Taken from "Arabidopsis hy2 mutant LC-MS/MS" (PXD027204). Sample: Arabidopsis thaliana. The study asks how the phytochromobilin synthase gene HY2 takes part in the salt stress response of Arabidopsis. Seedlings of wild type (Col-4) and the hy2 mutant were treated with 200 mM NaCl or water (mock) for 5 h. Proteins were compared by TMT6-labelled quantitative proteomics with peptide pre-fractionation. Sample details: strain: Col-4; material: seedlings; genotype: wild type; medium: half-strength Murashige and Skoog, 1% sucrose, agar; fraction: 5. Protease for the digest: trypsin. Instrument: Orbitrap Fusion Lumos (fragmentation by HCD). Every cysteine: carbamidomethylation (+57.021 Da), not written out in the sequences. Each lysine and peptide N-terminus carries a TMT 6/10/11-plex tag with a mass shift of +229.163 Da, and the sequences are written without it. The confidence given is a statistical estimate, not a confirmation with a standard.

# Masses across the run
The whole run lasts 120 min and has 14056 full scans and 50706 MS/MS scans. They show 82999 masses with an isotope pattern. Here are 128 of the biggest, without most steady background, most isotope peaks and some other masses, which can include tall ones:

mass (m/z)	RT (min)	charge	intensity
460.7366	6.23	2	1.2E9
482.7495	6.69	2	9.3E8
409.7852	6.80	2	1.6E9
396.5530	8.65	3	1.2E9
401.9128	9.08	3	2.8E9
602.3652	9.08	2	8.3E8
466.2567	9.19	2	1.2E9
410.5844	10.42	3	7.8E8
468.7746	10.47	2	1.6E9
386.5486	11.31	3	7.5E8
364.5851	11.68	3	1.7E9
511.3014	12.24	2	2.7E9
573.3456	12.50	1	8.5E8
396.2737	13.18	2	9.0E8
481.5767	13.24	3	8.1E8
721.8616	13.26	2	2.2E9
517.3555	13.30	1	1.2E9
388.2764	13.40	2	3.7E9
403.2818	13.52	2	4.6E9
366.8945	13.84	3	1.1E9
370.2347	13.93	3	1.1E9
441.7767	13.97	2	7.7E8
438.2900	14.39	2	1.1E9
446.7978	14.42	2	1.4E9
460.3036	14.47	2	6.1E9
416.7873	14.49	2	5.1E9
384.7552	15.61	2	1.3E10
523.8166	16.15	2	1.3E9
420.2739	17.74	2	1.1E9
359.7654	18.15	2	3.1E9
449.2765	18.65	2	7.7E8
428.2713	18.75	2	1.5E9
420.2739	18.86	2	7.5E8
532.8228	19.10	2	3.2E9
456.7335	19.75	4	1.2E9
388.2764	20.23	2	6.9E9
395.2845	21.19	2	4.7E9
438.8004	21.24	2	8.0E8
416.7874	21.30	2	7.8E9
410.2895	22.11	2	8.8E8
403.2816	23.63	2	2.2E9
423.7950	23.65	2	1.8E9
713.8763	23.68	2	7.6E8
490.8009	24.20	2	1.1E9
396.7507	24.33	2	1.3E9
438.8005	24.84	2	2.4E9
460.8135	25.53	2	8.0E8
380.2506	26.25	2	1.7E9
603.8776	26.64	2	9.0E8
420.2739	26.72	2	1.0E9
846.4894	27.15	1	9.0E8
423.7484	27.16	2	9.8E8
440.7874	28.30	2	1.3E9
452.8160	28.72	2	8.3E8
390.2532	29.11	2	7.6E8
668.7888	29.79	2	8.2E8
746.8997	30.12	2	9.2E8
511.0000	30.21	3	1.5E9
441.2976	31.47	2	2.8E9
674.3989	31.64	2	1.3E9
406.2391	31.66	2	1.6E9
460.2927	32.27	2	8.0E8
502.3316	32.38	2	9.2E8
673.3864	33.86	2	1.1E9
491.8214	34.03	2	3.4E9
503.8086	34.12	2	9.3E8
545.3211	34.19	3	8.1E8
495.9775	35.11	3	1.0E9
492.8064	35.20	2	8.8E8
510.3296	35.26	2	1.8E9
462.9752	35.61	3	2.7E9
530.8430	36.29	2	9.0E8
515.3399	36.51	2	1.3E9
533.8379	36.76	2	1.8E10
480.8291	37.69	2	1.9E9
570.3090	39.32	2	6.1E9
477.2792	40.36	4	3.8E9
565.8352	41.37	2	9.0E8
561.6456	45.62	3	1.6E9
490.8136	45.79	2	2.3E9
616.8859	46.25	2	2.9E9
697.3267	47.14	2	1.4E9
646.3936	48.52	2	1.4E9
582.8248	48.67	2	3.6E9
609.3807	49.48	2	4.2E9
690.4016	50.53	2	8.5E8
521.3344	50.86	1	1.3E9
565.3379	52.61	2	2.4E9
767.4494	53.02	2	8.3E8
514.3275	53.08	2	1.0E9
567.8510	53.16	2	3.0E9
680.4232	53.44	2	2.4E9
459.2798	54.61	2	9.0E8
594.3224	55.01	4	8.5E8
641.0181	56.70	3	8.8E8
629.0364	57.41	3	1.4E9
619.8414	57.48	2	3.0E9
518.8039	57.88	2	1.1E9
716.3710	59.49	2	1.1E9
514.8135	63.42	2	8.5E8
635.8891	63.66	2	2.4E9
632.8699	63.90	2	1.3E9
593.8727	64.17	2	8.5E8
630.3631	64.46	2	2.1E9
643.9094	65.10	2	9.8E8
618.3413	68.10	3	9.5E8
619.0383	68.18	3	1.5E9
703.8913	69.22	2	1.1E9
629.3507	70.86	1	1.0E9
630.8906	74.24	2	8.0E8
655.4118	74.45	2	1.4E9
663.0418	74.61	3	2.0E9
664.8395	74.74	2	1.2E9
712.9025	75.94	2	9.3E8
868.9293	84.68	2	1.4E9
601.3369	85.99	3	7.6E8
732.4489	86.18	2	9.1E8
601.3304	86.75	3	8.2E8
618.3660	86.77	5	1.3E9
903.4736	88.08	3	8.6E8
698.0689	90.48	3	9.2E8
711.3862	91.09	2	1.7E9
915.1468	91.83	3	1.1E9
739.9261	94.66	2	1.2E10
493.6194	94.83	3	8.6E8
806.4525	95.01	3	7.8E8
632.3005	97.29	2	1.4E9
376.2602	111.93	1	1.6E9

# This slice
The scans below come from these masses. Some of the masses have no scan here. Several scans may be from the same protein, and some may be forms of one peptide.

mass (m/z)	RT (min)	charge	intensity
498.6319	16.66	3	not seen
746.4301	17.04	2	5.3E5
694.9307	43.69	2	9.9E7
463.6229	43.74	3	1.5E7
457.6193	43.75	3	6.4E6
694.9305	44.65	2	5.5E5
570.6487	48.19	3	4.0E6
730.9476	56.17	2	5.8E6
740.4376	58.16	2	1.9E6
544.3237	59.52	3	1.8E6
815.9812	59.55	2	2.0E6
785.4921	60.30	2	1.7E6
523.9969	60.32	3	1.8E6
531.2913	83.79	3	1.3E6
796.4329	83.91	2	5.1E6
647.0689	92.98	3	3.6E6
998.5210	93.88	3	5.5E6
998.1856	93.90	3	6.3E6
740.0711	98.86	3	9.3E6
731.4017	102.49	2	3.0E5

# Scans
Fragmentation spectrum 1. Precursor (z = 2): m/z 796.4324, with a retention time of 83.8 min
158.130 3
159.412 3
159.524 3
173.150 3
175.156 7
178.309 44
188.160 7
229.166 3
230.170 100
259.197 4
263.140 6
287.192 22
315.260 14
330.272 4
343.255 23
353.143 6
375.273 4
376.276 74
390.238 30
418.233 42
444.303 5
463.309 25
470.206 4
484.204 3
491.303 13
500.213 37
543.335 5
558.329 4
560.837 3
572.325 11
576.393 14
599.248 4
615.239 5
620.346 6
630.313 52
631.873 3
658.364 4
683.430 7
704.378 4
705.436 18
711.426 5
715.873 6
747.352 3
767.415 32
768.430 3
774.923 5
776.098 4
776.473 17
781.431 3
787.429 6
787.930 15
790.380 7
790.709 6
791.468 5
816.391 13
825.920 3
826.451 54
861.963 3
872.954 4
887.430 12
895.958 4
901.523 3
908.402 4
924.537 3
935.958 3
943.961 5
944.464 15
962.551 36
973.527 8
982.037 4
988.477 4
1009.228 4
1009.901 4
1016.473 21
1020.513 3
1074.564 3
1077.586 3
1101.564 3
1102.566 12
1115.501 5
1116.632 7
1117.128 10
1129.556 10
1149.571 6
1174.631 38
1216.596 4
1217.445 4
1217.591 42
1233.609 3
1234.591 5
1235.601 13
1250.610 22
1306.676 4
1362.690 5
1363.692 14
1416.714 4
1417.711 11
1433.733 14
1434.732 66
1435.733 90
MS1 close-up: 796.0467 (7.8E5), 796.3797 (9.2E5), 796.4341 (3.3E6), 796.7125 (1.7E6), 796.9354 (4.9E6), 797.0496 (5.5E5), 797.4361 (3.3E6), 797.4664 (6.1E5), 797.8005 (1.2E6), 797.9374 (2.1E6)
Best hit: GMPDWAEISK - 0.99
What each peak is: 230.170 whole tag; 259.197 a1; 287.192 b1; 376.276 y1; 390.238 a2; 418.233 b2; 463.309 y2; 470.206 internal PDWA; 576.393 y3; 599.248 internal PDWAE; 630.313 b4; 705.436 y4; 776.473 y5; 787.429 precursor-H2O 2+; 816.391 b5; 887.430 b6; 962.551 y6; 988.477 a7; 1016.473 b7; 1077.586 y7; 1101.564 a8; 1129.556 b8; 1174.631 y8; 1216.596 b9

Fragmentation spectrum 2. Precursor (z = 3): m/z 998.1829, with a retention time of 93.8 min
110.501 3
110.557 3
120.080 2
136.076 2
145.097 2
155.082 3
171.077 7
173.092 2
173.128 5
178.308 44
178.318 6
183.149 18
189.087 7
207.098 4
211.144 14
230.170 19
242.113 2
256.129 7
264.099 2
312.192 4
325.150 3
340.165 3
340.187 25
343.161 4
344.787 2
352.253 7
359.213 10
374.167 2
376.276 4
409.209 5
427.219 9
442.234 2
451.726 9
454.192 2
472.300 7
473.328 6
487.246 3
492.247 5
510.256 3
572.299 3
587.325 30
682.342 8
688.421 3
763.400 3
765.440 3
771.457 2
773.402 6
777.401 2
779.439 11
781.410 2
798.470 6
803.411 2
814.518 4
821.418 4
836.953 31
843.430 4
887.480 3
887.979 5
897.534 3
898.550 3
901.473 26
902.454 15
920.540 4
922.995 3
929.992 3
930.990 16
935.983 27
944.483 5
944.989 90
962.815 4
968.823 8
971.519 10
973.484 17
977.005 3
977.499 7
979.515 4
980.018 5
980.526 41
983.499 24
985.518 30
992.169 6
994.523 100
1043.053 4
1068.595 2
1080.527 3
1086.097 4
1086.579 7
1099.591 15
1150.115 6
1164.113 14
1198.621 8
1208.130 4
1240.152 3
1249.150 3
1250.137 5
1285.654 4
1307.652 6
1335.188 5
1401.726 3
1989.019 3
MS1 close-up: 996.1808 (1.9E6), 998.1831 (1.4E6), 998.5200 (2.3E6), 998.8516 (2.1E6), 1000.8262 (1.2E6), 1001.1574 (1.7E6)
Best hit: EIDWEALNKDESVPLESTATVST - 0.99
What each peak is: 145.097 internal TA-CO; 155.082 internal TA-H2O; 173.092 internal TA; 183.149 internal PL-CO; 189.087 y2-H2O; 207.098 y2; 211.144 internal PL; 230.170 whole tag; 340.187 internal PLE; 359.213 b1; 427.219 internal PLES; 472.300 b2; 587.325 b3; 773.402 b4; 779.439 b9 2+; 836.953 b10 2+; 901.473 b11 2+; 902.454 b5; 935.983 b12-H2O 2+; 944.989 b12 2+; 973.484 b6; 985.518 b13-H2O 2+; 994.523 b13 2+; 1043.053 b14 2+; 1099.591 b15 2+; 1164.113 b16 2+; 1198.621 b17-H2O 2+; 1249.150 b18-H2O 2+; 1335.188 b20-H2O 2+

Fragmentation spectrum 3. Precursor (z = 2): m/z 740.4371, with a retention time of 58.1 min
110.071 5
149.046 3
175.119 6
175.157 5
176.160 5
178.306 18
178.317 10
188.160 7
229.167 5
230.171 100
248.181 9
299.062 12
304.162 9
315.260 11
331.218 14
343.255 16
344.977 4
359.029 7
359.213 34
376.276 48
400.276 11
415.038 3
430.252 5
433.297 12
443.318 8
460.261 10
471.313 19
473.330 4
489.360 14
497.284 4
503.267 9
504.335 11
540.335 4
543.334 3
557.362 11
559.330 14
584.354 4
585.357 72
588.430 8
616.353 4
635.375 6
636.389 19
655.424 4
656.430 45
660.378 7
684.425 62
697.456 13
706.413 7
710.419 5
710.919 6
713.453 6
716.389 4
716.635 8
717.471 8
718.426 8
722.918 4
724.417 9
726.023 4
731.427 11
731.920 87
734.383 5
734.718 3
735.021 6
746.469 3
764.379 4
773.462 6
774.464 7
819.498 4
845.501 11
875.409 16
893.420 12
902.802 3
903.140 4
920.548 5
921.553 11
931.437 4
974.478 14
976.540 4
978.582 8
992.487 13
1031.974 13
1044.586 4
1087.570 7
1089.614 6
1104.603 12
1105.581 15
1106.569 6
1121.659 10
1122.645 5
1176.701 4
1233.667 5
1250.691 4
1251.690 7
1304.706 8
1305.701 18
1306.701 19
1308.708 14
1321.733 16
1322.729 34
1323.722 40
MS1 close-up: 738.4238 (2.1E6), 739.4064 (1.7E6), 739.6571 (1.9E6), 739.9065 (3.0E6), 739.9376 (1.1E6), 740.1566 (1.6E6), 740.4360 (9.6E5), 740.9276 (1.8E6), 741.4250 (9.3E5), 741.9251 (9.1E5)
Best hit: ETVTLAMQK as its M+1 isotope - 0.90
What each peak is: 230.171 whole tag; 331.218 a1; 359.213 b1; 376.276 y1; 460.261 b2; 504.335 y2; 559.330 b3; 635.375 y3; 660.378 b4; 706.413 y4; 731.427 precursor-NH3 2+; 773.462 b5; 774.464 b5 isotope; 819.498 y5; 920.548 y6; 921.553 y6 isotope

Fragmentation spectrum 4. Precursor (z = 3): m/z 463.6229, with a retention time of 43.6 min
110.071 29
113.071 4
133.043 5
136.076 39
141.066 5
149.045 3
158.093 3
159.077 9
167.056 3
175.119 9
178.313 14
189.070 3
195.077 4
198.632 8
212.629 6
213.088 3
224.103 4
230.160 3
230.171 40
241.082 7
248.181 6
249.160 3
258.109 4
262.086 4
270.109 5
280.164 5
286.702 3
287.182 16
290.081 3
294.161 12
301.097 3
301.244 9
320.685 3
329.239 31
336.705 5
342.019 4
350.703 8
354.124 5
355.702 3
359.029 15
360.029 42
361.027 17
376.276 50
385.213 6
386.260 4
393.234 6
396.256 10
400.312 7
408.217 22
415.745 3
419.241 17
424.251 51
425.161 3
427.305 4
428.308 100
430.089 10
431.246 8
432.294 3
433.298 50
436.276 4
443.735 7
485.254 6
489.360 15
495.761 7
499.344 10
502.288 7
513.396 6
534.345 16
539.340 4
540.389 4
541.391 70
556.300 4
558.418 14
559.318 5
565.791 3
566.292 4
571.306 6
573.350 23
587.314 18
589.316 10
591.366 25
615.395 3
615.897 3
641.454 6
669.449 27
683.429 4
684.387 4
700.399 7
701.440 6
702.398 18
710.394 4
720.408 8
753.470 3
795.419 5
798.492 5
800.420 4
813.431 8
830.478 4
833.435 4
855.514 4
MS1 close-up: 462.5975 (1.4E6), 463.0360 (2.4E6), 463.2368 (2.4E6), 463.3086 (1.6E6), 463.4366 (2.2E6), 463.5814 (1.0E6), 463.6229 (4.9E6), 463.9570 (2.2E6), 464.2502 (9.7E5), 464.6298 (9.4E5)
Best hit: VVLQEGTGK - 0.99
What each peak is: 141.066 internal GT-H2O; 159.077 internal GT; 230.171 whole tag; 258.109 internal QE; 287.182 y4-H2O 2+; 301.244 a1; 329.239 b1; 376.276 y1; 400.312 a2; 428.308 b2; 433.298 y2; 513.396 a3; 534.345 y3; 541.391 b3; 573.350 y4-H2O; 591.366 y4; 641.454 a4; 669.449 b4; 702.398 y5-H2O; 720.408 y5; 798.492 b5; 855.514 b6

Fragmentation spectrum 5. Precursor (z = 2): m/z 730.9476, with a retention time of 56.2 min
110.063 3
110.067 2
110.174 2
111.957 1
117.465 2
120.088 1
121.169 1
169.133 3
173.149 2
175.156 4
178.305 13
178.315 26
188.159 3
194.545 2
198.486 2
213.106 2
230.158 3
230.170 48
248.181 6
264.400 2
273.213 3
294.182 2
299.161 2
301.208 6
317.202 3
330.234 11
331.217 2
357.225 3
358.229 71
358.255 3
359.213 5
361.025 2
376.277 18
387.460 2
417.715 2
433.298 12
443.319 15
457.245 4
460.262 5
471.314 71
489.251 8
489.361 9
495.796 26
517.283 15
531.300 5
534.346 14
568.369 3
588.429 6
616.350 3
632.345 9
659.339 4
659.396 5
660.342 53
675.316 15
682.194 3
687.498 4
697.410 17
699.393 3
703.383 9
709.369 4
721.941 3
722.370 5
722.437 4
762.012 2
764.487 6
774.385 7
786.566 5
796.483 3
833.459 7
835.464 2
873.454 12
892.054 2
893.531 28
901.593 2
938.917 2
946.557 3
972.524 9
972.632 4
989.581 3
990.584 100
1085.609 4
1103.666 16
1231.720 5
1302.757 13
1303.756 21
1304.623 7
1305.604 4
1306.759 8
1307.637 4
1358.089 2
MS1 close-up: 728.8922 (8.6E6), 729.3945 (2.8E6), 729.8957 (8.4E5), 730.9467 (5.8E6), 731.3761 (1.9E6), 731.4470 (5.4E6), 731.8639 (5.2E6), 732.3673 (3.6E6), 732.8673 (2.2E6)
Best hit: QLPPVYTGK - 0.99
What each peak is: 230.170 whole tag; 294.182 internal PPV; 330.234 a1; 358.229 b1; 376.277 y1; 433.298 y2; 443.319 a2; 457.245 internal PPVY; 471.314 b2; 495.796 y7 2+; 534.346 y3; 568.369 b3; 697.410 y4; 721.941 precursor-H2O 2+; 722.437 precursor-NH3 2+; 764.487 b5; 796.483 y5; 893.531 y6; 990.584 y7; 1103.666 y8

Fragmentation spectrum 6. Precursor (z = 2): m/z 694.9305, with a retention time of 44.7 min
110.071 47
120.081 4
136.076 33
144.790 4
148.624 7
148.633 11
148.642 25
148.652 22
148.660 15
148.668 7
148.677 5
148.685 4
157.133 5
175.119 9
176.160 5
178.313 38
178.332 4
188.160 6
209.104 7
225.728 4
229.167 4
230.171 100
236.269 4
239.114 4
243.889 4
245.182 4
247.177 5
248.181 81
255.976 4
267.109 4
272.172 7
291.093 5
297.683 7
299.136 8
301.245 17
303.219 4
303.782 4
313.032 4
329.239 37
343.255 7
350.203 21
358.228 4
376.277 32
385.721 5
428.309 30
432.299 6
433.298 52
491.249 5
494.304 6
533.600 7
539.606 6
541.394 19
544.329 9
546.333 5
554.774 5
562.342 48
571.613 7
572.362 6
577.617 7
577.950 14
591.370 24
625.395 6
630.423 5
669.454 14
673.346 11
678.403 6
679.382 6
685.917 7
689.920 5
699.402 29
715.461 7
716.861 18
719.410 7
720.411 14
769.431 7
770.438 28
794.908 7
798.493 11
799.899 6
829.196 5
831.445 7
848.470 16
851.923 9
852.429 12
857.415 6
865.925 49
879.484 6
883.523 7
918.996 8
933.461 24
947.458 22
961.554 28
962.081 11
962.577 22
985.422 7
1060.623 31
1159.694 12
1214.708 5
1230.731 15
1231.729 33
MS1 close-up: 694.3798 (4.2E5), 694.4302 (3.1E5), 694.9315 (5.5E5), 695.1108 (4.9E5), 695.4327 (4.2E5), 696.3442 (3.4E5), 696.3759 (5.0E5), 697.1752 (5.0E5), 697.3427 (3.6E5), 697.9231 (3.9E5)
The same neutral mass as scan 4, at another charge. The peaks in common include that scan's b2, b3, b4, b5, y1, y2, y4 and y5.
Best hit: VVLQEGTGK - 0.99
What each peak is: 230.171 whole tag; 301.245 a1; 329.239 b1; 376.277 y1; 428.309 b2; 433.298 y2; 541.394 b3; 591.370 y4; 669.454 b4; 720.411 y5; 798.493 b5; 831.445 y6-NH3; 848.470 y6; 961.554 y7; 1060.623 y8

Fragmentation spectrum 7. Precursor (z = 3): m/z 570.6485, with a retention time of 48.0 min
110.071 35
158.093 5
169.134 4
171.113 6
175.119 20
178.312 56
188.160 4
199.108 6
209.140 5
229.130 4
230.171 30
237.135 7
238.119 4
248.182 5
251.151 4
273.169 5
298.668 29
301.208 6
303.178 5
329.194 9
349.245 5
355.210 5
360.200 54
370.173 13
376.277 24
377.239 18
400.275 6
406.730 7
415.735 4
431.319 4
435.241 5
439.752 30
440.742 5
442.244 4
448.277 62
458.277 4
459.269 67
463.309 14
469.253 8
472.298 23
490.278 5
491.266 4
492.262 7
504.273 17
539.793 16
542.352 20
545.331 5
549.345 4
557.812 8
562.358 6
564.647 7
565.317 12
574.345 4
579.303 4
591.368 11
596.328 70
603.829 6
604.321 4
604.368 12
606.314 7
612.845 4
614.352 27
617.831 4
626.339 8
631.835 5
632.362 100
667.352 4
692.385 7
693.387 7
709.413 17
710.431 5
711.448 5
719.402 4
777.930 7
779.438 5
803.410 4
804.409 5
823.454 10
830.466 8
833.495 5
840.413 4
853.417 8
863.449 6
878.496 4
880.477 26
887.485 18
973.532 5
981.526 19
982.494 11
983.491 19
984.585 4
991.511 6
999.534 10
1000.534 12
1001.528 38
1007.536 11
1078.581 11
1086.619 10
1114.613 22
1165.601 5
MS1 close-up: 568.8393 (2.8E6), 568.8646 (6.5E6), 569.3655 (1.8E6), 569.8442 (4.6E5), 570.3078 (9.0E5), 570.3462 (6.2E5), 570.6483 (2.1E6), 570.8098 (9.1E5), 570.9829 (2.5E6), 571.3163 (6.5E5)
Best hit: FAPSPTGNLHVGGAR - 0.99
What each peak is: 110.071 immonium H; 158.093 y1-NH3; 171.113 internal PT-CO; 175.119 y1; 199.108 internal PT; 209.140 internal HV-CO; 229.130 y2-NH3; 230.171 whole tag; 237.135 internal HV; 251.151 internal LH; 298.668 y6 2+; 303.178 y3; 349.245 a1; 355.210 y7 2+; 360.200 y4; 370.173 internal PTGN; 377.239 b1; 440.742 y9 2+; 442.244 y5-NH3; 448.277 b2; 459.269 y5; 491.266 y10 2+; 539.793 y11 2+; 545.331 b3; 564.647 precursor-H2O 3+; 579.303 y6-NH3; 596.328 y6; 604.368 a4; 614.352 b4-H2O; 617.831 b10-NH3 2+; 626.339 b10 2+; 631.835 y13 2+; 632.362 b4; 667.352 y14 2+; 692.385 y7-NH3; 709.413 y7; 823.454 y8; 830.466 b6; 863.449 y9-NH3; 880.477 y9; 887.485 b7; 973.532 a8; 981.526 y10; 1001.528 b8; 1078.581 y11; 1086.619 a9; 1114.613 b9; 1165.601 y12
Likely interfering peptide: RLTYDEIQSK, charge 3, m/z 571.00; its peaks: 376.277 y1; 463.309 y2; 591.368 y3; 833.495 y5; 878.496 b5; 1007.536 b6

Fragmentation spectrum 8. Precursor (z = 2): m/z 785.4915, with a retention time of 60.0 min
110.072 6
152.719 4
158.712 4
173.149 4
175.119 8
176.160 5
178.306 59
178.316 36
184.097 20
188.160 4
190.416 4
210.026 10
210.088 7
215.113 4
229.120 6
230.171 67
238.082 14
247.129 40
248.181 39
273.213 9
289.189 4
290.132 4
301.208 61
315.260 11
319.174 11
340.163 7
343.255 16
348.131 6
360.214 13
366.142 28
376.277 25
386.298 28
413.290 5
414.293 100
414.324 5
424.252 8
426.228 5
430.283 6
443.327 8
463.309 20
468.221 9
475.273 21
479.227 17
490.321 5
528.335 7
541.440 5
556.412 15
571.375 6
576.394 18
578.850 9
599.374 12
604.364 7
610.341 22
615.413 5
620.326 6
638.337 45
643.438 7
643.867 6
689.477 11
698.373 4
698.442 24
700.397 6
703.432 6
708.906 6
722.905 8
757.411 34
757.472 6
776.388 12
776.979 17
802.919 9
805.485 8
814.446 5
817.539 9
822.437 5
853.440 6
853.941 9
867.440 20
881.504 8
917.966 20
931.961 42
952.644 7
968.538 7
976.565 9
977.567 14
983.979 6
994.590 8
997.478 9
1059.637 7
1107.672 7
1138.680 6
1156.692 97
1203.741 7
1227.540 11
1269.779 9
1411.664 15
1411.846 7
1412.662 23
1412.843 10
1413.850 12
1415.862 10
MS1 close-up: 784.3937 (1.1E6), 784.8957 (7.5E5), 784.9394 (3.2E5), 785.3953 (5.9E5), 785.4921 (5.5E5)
Best hit: AIPNQQILSK - 0.99
What each peak is: 230.171 whole tag; 273.213 a1; 301.208 b1; 340.163 internal PNQ; 376.277 y1; 386.298 a2; 414.293 b2; 463.309 y2; 468.221 internal PNQQ; 576.394 y3; 578.850 y8 2+; 689.477 y4; 776.979 precursor-NH3 2+; 817.539 y5; 881.504 b6; 977.567 b7-NH3; 994.590 b7; 1059.637 y7; 1107.672 b8; 1138.680 y8-H2O; 1156.692 y8; 1269.779 y9

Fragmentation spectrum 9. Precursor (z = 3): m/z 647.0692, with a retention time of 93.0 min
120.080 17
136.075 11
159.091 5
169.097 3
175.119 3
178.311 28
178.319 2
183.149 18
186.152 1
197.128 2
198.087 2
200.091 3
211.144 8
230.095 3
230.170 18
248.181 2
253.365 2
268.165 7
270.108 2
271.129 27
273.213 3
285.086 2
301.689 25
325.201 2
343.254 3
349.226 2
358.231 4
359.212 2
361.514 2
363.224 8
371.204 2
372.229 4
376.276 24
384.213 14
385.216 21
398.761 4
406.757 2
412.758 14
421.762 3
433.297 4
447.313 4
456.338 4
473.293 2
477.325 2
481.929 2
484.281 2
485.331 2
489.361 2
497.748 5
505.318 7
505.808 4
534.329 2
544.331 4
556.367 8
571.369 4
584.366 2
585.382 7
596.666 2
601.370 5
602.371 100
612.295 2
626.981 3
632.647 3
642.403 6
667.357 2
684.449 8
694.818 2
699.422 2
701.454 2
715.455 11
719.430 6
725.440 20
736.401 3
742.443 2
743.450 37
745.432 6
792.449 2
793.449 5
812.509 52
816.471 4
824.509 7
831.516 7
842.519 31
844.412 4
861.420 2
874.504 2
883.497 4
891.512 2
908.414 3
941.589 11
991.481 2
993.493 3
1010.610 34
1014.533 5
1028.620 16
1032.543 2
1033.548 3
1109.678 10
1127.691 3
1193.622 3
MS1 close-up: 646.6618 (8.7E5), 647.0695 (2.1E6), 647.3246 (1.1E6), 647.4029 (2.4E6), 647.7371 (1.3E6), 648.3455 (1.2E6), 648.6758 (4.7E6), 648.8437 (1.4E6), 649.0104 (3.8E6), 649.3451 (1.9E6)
Best hit: LLEGTVVSVPIPEK - 0.99
What each peak is: 183.149 internal PI-CO; 197.128 internal VP; 211.144 internal PI; 230.170 whole tag; 301.689 y3 2+; 343.254 b1; 349.226 y4-H2O 2+; 358.231 y4 2+; 376.276 y1; 406.757 y5 2+; 456.338 b2; 505.318 y2; 584.366 y3-H2O; 585.382 b3; 602.371 y3; 642.403 b4; 715.455 y4; 725.440 b5-H2O; 743.450 b5; 812.509 y5; 824.509 b6-H2O; 842.519 b6; 941.589 b7; 1010.610 b8-H2O; 1028.620 b8; 1109.678 b9-H2O; 1127.691 b9

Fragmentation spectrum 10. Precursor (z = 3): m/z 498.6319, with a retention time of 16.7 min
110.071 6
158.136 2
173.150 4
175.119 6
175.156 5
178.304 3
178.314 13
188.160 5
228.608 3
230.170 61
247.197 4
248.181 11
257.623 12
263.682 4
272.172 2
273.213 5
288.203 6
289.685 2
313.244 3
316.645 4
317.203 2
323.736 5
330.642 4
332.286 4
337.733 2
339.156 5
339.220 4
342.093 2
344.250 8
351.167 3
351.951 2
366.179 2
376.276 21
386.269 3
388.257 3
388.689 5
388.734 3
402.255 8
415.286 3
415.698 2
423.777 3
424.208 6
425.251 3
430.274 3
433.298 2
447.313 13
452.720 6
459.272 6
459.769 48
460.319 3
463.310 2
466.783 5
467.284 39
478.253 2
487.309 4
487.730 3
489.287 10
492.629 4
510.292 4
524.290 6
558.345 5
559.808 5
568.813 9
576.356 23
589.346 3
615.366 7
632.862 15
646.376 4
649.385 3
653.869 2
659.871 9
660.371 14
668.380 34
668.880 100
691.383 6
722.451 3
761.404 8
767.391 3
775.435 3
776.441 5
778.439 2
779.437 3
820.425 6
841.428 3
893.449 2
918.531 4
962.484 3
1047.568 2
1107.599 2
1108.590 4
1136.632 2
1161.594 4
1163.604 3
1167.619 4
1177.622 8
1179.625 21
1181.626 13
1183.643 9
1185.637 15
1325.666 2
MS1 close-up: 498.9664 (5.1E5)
Best hit: SKEDEAK - 0.99
What each peak is: 230.170 whole tag; 317.203 b1; 337.733 b2 2+; 376.276 y1; 402.255 b3 2+; 447.313 y2; 459.769 b4 2+; 492.629 precursor-H2O 3+; 524.290 b5 2+; 558.345 y3-H2O; 559.808 b6 2+; 576.356 y3; 589.346 y6 2+; 691.383 y4; 820.425 y5; 918.531 b4; 1047.568 b5

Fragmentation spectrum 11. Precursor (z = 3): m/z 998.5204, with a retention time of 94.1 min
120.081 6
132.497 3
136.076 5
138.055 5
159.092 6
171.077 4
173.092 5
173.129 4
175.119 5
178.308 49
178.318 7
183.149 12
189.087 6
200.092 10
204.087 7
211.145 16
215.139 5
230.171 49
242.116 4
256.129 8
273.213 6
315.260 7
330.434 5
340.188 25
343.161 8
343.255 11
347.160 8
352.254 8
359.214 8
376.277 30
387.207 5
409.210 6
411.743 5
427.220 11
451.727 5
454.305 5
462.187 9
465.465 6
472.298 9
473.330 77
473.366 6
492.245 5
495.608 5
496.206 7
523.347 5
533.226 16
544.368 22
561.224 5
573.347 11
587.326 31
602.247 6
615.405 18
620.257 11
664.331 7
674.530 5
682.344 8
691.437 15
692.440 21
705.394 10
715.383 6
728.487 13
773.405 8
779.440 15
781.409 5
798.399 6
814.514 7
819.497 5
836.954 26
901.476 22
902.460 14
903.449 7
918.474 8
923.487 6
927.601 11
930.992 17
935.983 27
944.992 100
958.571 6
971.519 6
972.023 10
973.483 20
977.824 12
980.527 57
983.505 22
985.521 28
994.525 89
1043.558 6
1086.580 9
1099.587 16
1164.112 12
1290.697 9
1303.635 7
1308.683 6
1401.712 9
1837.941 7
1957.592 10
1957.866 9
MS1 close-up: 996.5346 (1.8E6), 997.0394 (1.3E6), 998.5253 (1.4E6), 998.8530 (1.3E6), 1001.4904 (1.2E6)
Best hit: EIDWEALNKDESVPLESTATVST as its M+1 isotope - 0.99
What each peak is: 159.092 immonium W; 189.087 y2-H2O; 230.171 whole tag; 340.188 internal PLE; 359.214 b1; 427.220 internal PLES; 472.298 b2; 587.326 b3; 773.405 b4; 779.440 b9 2+; 836.954 b10 2+; 901.476 b11 2+; 935.983 b12-H2O 2+; 944.992 b12 2+; 973.483 b6; 985.521 b13-H2O 2+; 994.525 b13 2+; 1086.580 b7; 1099.587 b15 2+; 1164.112 b16 2+

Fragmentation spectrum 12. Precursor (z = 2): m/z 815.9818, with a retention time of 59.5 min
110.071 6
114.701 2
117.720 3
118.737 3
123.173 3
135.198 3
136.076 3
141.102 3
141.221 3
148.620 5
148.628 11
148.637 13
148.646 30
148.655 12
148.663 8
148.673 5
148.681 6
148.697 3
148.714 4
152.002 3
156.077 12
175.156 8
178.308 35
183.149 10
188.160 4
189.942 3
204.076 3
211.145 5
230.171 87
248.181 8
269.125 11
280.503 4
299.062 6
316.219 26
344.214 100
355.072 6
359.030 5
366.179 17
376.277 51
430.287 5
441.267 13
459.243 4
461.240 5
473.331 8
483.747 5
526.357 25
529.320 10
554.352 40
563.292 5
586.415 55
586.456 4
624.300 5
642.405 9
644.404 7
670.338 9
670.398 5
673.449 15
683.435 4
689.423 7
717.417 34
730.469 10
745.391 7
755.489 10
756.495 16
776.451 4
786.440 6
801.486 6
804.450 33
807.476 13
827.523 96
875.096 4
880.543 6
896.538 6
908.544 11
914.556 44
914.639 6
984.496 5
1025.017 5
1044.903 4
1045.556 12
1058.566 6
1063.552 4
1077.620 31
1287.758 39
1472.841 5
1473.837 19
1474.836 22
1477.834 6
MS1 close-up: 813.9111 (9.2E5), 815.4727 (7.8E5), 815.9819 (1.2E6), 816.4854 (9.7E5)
Best hit: NPIYSPGSPIK - 0.99
What each peak is: 136.076 immonium Y; 183.149 internal PI-CO; 211.145 internal PI; 230.171 whole tag; 316.219 a1; 344.214 b1; 376.277 y1; 441.267 b2; 461.240 internal PIYS; 526.357 a3; 554.352 b3; 586.415 y3; 673.449 y4; 689.423 a4; 717.417 b4; 730.469 y5; 776.451 a5; 786.440 b5-H2O; 804.450 b5; 807.476 precursor-NH3 2+; 827.523 y6; 896.538 y7-H2O; 914.556 y7; 1045.556 b8; 1077.620 y8; 1287.758 y10

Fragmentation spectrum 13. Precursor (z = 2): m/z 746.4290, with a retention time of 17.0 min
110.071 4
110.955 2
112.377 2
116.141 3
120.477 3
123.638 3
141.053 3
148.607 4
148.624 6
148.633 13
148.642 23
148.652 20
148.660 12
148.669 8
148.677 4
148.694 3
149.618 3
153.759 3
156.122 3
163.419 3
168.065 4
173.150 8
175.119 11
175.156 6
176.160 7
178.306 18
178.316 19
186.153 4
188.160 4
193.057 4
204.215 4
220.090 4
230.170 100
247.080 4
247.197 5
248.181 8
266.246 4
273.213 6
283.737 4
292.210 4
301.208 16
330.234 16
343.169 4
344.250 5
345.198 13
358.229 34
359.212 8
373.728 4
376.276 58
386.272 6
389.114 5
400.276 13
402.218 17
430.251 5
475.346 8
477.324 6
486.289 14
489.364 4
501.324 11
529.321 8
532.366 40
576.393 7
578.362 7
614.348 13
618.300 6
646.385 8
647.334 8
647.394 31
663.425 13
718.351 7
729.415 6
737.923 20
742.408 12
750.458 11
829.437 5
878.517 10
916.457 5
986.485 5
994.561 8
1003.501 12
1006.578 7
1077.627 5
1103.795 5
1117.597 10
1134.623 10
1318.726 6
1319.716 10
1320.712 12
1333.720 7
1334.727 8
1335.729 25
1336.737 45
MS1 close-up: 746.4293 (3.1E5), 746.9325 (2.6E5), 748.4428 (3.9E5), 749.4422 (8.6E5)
Best hit: QQQQSSSIK - 0.99
What each peak is: 230.170 whole tag; 330.234 a1; 358.229 b1; 376.276 y1; 486.289 b2; 489.364 y2; 576.393 y3; 614.348 b3; 663.425 y4; 737.923 precursor-NH3 2+; 742.408 b4; 750.458 y5; 829.437 b5; 878.517 y6; 986.485 b7-NH3; 1003.501 b7; 1006.578 y7

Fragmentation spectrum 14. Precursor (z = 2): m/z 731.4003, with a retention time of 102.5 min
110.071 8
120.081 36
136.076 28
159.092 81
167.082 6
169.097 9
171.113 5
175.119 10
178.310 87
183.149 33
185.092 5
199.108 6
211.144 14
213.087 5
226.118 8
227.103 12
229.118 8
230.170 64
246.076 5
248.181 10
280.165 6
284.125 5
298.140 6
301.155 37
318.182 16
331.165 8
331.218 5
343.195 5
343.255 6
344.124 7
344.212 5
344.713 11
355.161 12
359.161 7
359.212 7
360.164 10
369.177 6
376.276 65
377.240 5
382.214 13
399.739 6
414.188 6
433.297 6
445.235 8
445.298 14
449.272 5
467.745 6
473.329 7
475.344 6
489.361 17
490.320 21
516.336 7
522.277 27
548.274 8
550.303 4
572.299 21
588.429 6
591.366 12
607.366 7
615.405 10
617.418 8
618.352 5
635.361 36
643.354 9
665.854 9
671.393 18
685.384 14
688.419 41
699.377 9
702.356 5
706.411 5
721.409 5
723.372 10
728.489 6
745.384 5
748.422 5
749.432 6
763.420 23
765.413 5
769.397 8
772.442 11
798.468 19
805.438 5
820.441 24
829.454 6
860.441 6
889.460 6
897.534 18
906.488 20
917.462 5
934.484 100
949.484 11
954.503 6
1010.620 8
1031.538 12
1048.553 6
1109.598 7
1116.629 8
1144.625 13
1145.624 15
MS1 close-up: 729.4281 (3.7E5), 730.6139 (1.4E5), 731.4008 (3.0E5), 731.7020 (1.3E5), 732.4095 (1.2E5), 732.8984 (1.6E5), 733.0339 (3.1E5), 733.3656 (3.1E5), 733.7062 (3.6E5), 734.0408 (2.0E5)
Best hit: EYLQGNPLWL - 0.99
What each peak is: 136.076 immonium Y; 159.092 immonium W; 230.170 whole tag; 318.182 y2; 331.218 a1; 359.212 b1; 522.277 b2; 607.366 a3; 635.361 b3; 699.377 y6; 763.420 b4; 820.441 b5; 906.488 a6; 917.462 b6-NH3; 934.484 b6; 1031.538 b7; 1116.629 a8; 1144.625 b8; 1145.624 b8 isotope

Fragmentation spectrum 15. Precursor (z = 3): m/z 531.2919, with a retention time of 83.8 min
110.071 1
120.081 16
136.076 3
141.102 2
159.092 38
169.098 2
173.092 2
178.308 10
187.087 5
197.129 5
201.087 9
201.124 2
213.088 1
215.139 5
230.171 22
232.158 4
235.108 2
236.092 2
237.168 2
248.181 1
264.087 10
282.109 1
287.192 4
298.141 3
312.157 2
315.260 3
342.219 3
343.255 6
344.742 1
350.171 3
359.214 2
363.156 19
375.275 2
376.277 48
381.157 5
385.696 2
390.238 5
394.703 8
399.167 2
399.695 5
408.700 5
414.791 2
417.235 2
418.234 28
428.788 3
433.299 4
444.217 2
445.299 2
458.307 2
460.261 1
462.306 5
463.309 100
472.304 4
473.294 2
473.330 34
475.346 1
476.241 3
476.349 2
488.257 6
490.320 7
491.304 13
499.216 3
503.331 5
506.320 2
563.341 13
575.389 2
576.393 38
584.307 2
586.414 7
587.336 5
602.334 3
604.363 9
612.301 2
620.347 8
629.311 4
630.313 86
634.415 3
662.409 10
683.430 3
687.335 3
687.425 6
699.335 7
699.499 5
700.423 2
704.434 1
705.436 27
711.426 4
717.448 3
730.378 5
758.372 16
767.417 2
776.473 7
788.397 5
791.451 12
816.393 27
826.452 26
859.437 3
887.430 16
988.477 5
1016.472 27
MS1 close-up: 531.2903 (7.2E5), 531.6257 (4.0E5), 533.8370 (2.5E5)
The same neutral mass as scan 1, in a different charge state and at about the same time. Shared peaks include scan 1's b5, b6, b7, y1, y2, y3, y4 and y5.
Best hit: GMPDWAEISK - 0.99
What each peak is: 159.092 immonium W; 173.092 internal AE-CO; 201.087 internal AE; 201.124 internal IS; 213.088 internal PD; 230.171 whole tag; 232.158 y2 2+; 287.192 b1; 376.277 y1; 390.238 a2; 399.167 internal PDW; 418.234 b2; 445.299 y2-H2O; 463.309 y2; 576.393 y3; 612.301 b4-H2O; 630.313 b4; 687.425 y4-H2O; 705.436 y4; 776.473 y5; 788.397 a5; 816.393 b5; 859.437 a6; 887.430 b6; 988.477 a7; 1016.472 b7

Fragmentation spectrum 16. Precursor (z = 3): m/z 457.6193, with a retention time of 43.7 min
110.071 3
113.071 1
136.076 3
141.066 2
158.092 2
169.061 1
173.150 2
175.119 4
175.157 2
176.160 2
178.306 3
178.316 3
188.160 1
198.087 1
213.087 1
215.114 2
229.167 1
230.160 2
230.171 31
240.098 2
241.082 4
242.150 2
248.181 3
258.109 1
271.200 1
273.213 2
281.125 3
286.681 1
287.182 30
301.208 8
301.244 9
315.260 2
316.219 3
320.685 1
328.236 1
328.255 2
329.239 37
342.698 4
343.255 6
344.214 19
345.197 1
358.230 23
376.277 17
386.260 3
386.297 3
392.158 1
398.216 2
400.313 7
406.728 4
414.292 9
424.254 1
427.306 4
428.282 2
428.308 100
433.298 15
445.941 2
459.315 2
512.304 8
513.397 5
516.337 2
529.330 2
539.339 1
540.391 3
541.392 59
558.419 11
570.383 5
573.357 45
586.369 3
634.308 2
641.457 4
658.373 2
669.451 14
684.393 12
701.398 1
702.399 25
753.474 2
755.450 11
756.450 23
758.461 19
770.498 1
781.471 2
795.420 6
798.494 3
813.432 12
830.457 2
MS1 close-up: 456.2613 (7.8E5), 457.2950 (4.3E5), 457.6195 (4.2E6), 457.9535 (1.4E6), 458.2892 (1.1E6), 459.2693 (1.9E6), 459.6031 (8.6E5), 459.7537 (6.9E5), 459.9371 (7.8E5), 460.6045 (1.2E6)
Relative to scan 6, this peptide measures about 18.01 Da lighter. Recurring here: scan 6's b1, b2, b3, b4, b5, y1 and y2. Moved by the same mass: that scan's y4 to 573.357, y5 to 702.399, y6 to 830.457.
Best hit: VVLQEGT(-18.01)GK - 0.90
What each peak is: 113.071 internal GT(-18.01)-CO; 141.066 internal GT(-18.01); 198.087 internal GT(-18.01)G; 230.171 whole tag; 240.098 internal QE-H2O; 242.150 internal LQ; 258.109 internal QE; 287.182 y4 2+; 301.244 a1; 329.239 b1; 342.698 y5-H2O 2+; 376.277 y1; 400.313 a2; 406.728 y6-H2O 2+; 428.308 b2; 433.298 y2; 513.397 a3; 516.337 y3; 541.392 b3; 573.357 y4; 641.457 a4; 669.451 b4; 684.393 y5-H2O; 702.399 y5; 770.498 a5; 781.471 b5-NH3; 798.494 b5; 813.432 y6-NH3; 830.457 y6

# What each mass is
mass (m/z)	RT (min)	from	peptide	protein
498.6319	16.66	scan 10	SKEDEAK	CLPX2
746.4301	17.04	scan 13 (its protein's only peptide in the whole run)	QQQQSSSIK	SAP6 (rests on one peptide)
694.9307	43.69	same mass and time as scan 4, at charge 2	VVLQEGTGK	RPS9
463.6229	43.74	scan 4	VVLQEGTGK	RPS9
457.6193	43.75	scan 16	VVLQEGT(-18.01)GK	RPS9
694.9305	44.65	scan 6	VVLQEGTGK	RPS9
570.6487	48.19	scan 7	FAPSPTGNLHVGGAR	OVA3
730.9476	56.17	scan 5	QLPPVYTGK	OVA3
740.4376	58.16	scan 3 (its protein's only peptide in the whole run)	ETVTLAMQK as its M+1 isotope	LPA1 (rests on one peptide)
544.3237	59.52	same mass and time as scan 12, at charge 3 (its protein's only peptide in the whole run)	NPIYSPGSPIK	Trafficking protein particle complex subunit (A0A384KVJ5) (rests on one peptide)
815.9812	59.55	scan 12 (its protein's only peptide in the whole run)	NPIYSPGSPIK	Trafficking protein particle complex subunit (A0A384KVJ5) (rests on one peptide)
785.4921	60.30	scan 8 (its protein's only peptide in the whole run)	AIPNQQILSK	MBF1A (or a close relative) (rests on one peptide)
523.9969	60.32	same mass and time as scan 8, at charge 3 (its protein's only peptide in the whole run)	AIPNQQILSK	MBF1A (or a close relative) (rests on one peptide)
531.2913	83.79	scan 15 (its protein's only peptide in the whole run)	GMPDWAEISK	LPA1 (rests on one peptide)
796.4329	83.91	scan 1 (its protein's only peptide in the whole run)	GMPDWAEISK	LPA1 (rests on one peptide)
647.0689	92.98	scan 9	LLEGTVVSVPIPEK	CLPX2
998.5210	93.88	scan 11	EIDWEALNKDESVPLESTATVST as its M+1 isotope	OVA3
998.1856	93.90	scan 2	EIDWEALNKDESVPLESTATVST	OVA3
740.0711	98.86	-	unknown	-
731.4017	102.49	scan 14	EYLQGNPLWL	RPS9

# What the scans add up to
- Scans 1, 3 and 15: 2 peptides of Protein LOW PSII ACCUMULATION 1, chloroplastic (LPA1, Q9SRY4). These scans cover residues 308-316 and 430-439 of its 453 residues.
- Scans 2, 5, 7 and 11: 3 peptides of Glutamate--tRNA ligase, chloroplastic/mitochondrial (OVA3, Q9FEA2). These scans cover residues 58-72, 175-183 and 548-570 of its 570 residues.
- Scans 4, 6, 14 and 16: 2 peptides of Small ribosomal subunit protein uS9c (RPS9, Q9XJ27). These scans cover residues 96-104 and 114-123 of its 208 residues.
- Scans 9 and 10: 2 peptides of CLP protease regulatory subunit CLPX2, mitochondrial (CLPX2, F4K7F6). These scans cover residues 364-377 and 597-603 of its 608 residues.